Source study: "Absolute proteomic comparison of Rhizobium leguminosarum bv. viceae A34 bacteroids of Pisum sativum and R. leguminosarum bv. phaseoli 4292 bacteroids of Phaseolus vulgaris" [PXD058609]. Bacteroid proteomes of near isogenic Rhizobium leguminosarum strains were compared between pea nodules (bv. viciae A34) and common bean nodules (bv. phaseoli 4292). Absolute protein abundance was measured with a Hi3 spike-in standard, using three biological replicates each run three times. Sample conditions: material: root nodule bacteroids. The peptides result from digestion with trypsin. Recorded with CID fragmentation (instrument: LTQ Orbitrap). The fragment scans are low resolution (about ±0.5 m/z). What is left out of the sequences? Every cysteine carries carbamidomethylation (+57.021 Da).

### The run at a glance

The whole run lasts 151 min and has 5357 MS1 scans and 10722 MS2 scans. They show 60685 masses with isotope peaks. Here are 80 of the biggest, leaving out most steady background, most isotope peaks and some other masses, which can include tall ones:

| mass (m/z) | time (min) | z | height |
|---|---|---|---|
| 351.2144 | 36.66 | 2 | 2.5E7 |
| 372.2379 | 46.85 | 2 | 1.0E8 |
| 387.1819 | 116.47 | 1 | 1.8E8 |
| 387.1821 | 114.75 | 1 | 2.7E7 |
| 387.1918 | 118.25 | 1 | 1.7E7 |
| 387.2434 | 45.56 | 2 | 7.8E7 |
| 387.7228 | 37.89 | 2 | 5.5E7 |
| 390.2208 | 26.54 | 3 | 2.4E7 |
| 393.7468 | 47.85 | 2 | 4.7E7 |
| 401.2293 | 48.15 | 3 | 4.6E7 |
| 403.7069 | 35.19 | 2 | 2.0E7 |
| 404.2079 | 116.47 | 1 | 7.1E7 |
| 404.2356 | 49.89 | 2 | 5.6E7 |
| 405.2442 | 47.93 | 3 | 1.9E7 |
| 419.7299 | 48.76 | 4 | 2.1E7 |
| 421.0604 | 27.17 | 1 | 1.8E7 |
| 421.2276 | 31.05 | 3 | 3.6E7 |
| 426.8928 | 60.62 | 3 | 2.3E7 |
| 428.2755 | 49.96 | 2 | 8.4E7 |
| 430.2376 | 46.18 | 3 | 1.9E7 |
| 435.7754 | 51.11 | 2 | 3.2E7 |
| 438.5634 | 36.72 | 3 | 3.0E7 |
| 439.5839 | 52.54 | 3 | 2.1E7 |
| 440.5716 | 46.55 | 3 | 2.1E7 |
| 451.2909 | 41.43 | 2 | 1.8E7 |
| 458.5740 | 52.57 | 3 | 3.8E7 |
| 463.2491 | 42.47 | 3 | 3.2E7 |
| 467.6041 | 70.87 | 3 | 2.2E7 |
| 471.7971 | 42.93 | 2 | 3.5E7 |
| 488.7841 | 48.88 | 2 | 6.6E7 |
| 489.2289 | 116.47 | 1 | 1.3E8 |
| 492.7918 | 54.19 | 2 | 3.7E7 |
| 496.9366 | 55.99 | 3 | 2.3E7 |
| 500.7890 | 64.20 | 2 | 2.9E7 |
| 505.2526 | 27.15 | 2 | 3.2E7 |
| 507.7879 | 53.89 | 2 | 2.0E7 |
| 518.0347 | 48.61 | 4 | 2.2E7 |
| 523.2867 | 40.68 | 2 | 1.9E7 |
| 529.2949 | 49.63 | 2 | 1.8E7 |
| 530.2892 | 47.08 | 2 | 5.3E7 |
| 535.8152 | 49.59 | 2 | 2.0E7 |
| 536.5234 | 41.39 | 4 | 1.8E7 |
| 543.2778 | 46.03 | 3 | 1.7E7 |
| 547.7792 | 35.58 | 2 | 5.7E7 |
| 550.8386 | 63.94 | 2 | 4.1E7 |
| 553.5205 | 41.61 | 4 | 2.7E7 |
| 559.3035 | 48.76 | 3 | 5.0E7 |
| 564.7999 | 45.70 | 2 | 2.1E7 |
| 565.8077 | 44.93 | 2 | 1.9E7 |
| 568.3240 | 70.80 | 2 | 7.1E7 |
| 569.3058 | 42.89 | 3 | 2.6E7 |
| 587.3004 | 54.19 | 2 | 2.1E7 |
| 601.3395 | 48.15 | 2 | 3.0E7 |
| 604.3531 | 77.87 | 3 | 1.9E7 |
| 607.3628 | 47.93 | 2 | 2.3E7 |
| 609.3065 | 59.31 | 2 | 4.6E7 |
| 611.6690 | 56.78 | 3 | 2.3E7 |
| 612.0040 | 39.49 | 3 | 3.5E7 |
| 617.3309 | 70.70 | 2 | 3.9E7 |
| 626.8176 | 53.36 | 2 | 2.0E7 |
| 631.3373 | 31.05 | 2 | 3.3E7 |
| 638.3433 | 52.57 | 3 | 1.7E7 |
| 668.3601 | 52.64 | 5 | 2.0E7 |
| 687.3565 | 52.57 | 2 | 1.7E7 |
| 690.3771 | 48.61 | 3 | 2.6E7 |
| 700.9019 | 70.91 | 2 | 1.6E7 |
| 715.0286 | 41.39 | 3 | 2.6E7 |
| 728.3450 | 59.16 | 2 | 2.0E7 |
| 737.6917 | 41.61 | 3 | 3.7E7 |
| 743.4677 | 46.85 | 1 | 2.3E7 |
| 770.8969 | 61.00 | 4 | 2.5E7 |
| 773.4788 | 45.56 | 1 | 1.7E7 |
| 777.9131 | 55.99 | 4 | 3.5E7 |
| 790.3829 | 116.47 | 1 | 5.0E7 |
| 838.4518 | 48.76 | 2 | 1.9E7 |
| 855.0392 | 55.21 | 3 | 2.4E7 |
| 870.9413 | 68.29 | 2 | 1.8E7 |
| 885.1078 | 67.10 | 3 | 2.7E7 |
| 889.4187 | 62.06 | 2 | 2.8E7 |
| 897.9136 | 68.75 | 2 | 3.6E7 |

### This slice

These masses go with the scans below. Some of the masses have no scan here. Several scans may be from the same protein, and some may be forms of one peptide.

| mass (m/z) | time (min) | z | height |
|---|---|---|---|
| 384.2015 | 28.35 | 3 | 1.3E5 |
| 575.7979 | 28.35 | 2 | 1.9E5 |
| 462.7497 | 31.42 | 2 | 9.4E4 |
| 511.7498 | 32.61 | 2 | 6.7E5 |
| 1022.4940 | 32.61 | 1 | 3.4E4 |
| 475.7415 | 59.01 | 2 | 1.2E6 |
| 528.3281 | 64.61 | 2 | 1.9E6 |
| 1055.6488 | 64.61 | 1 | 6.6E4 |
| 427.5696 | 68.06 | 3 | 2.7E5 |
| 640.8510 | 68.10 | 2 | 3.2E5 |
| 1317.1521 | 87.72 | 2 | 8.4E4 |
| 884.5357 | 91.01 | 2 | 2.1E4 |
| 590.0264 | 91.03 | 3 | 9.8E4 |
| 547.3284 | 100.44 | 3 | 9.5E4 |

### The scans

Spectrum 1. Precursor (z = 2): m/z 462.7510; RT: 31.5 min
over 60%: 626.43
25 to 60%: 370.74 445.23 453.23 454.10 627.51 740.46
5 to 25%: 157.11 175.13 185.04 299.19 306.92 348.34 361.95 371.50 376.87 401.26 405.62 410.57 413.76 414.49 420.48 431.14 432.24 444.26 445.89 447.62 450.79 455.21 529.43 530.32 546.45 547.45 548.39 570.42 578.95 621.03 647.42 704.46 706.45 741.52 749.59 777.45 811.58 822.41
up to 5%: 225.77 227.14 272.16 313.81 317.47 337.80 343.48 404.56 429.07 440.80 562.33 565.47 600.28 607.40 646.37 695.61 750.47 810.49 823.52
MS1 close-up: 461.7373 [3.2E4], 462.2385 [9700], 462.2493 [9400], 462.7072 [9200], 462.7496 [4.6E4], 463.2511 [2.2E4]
What each peak is:
y1 +R 175.13
y2 +P 272.16
y3 +A 343.48
y4 +A 414.49
y5 +D 529.43
y6 +P 626.43
y7 +N 740.46
y7(2+) 370.74
y8 +A 811.58
b2 +IA 185.04
b3 +N 299.19
y7-H2O(2+) 361.95
b6-NH3 565.47
a2 or y1-H2O 157.11
prec-H2O(2+) 454.10
y6 13C 627.51
y7 13C 741.52
Ranked matches: {"IANPDAAPR": "99%"}

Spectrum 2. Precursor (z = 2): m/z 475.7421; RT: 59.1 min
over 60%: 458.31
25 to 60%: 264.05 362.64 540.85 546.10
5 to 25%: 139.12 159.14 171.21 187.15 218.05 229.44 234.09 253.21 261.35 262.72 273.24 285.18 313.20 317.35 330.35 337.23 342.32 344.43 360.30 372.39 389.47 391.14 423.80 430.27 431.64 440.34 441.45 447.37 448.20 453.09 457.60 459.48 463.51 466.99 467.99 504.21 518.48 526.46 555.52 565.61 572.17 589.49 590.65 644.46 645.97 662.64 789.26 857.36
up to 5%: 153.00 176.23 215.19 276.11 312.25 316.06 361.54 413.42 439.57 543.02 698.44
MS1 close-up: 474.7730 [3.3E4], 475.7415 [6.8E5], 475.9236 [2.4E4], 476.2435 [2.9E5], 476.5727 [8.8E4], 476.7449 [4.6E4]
What each peak is:
y2 +NK 261.35
y3 +W 447.37
y4 +A 518.48
y5 +A 589.49
b3 +DFV 362.64
b5 +AA 504.21
y3-NH3 430.27
b3-H2O 344.43
prec-H2O(2+) 466.99
imm(W) 159.14
Ranked matches: {"DFVAAWNK": "65%"}

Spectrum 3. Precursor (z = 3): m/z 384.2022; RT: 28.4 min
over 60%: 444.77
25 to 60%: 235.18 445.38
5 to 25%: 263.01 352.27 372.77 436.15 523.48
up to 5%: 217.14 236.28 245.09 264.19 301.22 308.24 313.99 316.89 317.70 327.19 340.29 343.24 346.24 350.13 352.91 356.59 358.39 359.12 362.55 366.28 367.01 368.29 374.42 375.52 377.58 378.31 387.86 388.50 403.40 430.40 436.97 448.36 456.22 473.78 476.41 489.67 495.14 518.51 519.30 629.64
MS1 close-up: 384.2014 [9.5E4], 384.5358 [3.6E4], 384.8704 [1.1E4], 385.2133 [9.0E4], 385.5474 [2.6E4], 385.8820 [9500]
What each peak is:
y3 +AKK 346.24
y6(2+) +QTG 316.89
y7(2+) +A 352.27
y8(2+) +A 387.86
y9(2+) +N 444.77
y10(2+) +F 518.51
b2 +DF 263.01
b3-H2O 359.12
a2 or y7(3+) 235.18
y9-H2O(2+) or y9-NH3(2+) 436.15
Ranked matches: {"DFNAAQTGAKK": "99%"}

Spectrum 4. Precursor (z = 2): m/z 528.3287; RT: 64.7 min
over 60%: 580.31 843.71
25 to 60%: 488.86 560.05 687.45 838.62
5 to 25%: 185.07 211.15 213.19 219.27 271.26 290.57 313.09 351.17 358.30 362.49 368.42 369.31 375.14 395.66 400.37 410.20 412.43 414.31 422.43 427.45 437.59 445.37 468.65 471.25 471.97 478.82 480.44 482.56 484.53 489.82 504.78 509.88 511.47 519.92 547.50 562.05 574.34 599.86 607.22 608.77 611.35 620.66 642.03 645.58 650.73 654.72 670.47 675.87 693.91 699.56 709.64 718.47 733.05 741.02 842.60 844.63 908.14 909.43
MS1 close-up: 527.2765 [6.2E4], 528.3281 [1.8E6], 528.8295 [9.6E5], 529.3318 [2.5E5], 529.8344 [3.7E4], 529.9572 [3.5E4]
What each peak is:
y4 445.37
y5 +E 574.34
y6 +L 687.45
y8 +GV 843.71
y8(2+) 422.43
y9(2+) +L 478.82
b2 +VL 213.19
b5 +GVL 482.56
b6 +E 611.35
b9 +GIQ 909.43
y4-H2O 427.45
b4-H2O 351.17
a2 185.07
y8 13C 844.63
Ranked matches: {"VLGVLEGIQK": "99%"}

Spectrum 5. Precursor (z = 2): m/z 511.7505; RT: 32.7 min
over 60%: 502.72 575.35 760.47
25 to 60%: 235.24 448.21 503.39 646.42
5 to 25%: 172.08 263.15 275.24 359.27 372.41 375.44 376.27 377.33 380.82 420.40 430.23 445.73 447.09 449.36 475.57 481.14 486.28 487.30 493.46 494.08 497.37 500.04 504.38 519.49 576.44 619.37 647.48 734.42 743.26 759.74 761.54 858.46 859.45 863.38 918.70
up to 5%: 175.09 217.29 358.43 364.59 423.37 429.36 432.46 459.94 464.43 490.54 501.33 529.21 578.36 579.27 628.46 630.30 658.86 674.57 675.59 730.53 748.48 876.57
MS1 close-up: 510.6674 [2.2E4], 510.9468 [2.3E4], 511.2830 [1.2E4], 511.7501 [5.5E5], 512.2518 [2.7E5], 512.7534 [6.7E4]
What each peak is:
y3 +GAK 275.24
y4 +T 376.27
y5 +Q 504.38
y6 +A 575.35
y7 +A 646.42
y8 +N 760.47
b2 +DF 263.15
b4 +NA 448.21
b7 +AQT 748.48
b9 +GA 876.57
y5-H2O 486.28
y5-NH3 487.30
y7-H2O 628.46
b4-H2O 430.23
b5-H2O 501.33
b6-NH3 630.30
b9-H2O 858.46
b9-NH3 859.45
a2 235.24
a4 420.40
a6 619.37
prec-H2O(2+) 502.72
b4 13C 449.36
y6 13C 576.44
y7 13C 647.48
y8 13C 761.54
Ranked matches: {"DFNAAQTGAK": "99%"}

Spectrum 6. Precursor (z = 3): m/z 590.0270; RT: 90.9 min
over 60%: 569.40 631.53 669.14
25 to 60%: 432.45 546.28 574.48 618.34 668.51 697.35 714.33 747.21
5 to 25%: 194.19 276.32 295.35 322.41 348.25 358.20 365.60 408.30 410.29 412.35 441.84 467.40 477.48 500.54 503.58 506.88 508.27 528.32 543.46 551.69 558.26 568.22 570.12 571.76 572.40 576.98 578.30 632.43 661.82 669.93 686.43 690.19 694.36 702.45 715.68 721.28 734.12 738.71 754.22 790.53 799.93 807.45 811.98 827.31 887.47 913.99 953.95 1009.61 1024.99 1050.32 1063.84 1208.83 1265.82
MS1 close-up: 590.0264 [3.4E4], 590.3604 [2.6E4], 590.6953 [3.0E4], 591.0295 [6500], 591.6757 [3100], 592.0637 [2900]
What each peak is:
y2 +EK 276.32
y4 +GV 432.45
y5 +A 503.58
y6 +A 574.48
y7 +G 631.53
y8 +A 702.45
y9(2+) +L 408.30
b9 953.95
b9(2+) 477.48
b11(2+) +LA 569.40
b13 +GA 1265.82
b14(2+) +A 669.14
b16(2+) +GV 747.21
b17(2+) or y17-H2O(2+) 811.98
y7 13C 632.43
Ranked matches: {"KISLADLIVLAGAAGVEK": "99%"}

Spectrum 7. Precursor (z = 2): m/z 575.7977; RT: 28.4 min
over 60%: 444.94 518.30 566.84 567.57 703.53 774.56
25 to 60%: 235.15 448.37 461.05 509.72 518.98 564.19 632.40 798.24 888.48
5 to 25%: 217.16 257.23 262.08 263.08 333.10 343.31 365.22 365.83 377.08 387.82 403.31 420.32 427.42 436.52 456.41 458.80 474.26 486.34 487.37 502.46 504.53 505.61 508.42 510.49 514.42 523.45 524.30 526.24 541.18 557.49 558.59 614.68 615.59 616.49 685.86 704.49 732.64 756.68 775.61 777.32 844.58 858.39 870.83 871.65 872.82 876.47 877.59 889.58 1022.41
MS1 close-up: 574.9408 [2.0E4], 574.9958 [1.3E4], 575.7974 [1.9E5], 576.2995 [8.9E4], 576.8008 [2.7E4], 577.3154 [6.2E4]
Same neutral mass as scan 3, at another charge and at about the same time. Shared peaks include scan 3's b2, y8(2+), y9(2+) and y10(2+).
What each peak is:
y4 403.31
y5 +T 504.53
y6 +Q 632.40
y7 +A 703.53
y8 +A 774.56
y8(2+) 387.82
y9 +N 888.48
y9(2+) 444.94
y10(2+) +F 518.30
b2 +DF 263.08
b3 +N 377.08
b4 +A 448.37
b9 876.47
y2-H2O 257.23
y5-H2O 486.34
y5-NH3 487.37
b9-H2O 858.39
a2 235.15
a4 420.32
a8 777.32
prec-H2O(2+) 566.84
y5 13C 505.61
y7 13C 704.49
y8 13C 775.61
y9 13C 889.58
Ranked matches: {"DFNAAQTGAKK": "99%"}

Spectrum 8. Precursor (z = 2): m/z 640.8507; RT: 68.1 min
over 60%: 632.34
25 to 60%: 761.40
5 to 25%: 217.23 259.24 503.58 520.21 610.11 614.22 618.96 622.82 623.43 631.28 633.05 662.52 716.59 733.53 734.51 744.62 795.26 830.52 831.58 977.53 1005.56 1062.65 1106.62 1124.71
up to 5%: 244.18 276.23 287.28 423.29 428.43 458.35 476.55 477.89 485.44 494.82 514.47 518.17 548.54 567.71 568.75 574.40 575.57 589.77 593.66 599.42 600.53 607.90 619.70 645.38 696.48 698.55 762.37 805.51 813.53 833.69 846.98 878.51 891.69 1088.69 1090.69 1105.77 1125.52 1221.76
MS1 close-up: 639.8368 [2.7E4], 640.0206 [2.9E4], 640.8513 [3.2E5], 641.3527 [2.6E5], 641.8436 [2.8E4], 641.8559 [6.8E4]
What each peak is:
y4 520.21
y6 +NV 733.53
y7 +P 830.52
y8 +F 977.53
y9 +F 1124.71
b5 662.52
b6 +V 761.40
b8 +PF 1005.56
b9 +T 1106.62
y2-NH3 259.24
y7-NH3 813.53
b2-NH3 287.28
b5-NH3 645.38
b9-H2O 1088.69
prec-H2O(2+) 632.34
y6 13C 734.51
b6 13C 762.37
y7 13C 831.58
y9 13C 1125.52
Ranked matches: {"RFFPNVPFTR": "99%"}

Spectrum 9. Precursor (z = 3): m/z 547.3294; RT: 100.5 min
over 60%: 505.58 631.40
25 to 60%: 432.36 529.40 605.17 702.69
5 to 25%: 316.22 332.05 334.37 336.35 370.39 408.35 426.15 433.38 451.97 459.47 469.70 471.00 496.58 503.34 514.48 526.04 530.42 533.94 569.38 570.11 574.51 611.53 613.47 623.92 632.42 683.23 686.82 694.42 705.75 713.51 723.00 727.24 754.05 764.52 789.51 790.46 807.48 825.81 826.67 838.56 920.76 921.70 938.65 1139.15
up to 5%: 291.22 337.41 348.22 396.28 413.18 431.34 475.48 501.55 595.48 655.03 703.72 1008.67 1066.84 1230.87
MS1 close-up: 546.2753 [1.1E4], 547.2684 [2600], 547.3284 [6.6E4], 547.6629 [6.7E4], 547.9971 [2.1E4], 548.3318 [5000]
Against scan 6, the neutral mass is about 128.09 Da lighter. The peaks in common include scan 6's y4, y5, y6, y7 and y9(2+). Shifted by that mass, divided by the ion's charge: scan 6's b11(2+) to 505.58 (b10(2+) here), b14(2+) to 605.17 (b13(2+) here), b16(2+) to 683.23 (b15(2+) here).
What each peak is:
y4 432.36
y5 +A 503.34
y6 +A 574.51
y7 +G 631.40
y7(2+) 316.22
y9(2+) +LA 408.35
y11(2+) +IV 514.48
b6 613.47
b9 +IVL 938.65
b10(2+) +A 505.58
b11 +G 1066.84
b11(2+) 533.94
b12(2+) +A 569.38
b13(2+) +A 605.17
b15(2+) +GV 683.23
y14-H2O(2+) 655.03
b6-H2O 595.48
b10-H2O(2+) 496.58
y4 13C 433.38
y7 13C 632.42
Ranked matches: {"ISLADLIVLAGAAGVEK": "90%"}

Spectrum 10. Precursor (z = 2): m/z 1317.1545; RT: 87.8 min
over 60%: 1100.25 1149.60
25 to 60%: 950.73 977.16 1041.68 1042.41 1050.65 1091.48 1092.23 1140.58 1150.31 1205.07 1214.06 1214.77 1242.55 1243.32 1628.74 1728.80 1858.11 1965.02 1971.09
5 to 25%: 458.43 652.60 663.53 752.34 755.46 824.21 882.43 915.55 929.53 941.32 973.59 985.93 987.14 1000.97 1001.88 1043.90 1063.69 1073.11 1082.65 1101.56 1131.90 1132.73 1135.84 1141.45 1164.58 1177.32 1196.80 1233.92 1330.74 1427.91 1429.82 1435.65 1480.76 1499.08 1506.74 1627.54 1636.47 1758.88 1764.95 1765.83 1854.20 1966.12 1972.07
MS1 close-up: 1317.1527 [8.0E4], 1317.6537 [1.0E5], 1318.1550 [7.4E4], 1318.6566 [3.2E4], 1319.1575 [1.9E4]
What each peak is: no ion series assigned
Ranked matches: unassigned

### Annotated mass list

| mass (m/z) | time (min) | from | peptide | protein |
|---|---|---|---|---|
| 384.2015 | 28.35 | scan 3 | DFNAAQTGAKK | katG |
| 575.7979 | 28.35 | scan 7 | DFNAAQTGAKK | katG |
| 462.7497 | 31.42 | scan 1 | IANPDAAPR | a variant or close relative of tolB |
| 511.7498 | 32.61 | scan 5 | DFNAAQTGAK | katG |
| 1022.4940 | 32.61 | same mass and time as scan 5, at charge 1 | DFNAAQTGAK | katG |
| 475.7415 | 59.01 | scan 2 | DFVAAWNK (uncertain) | katG, if the peptide is right |
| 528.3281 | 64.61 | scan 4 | VLGVLEGIQK | katG |
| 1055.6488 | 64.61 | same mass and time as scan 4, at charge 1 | VLGVLEGIQK | katG |
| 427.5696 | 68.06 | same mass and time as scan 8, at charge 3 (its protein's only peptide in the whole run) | RFFPNVPFTR | Nucleoside-diphosphate-sugar epimerase (A0A154IRZ8) (rests on one peptide) |
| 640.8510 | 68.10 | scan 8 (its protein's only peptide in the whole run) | RFFPNVPFTR | Nucleoside-diphosphate-sugar epimerase (A0A154IRZ8) (rests on one peptide) |
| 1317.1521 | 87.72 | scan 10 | unknown | - |
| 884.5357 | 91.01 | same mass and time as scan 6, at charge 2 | KISLADLIVLAGAAGVEK | katG |
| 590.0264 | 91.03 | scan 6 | KISLADLIVLAGAAGVEK | katG |
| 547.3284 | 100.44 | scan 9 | ISLADLIVLAGAAGVEK | katG |

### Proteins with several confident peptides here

- Scans 3, 4, 5, 6, 7 and 9: 5 peptides of Catalase-peroxidase (katG, A0A2Z4YQD1). These scans cover residues 504-541 of its 728 residues. Scan 2 may belong here too.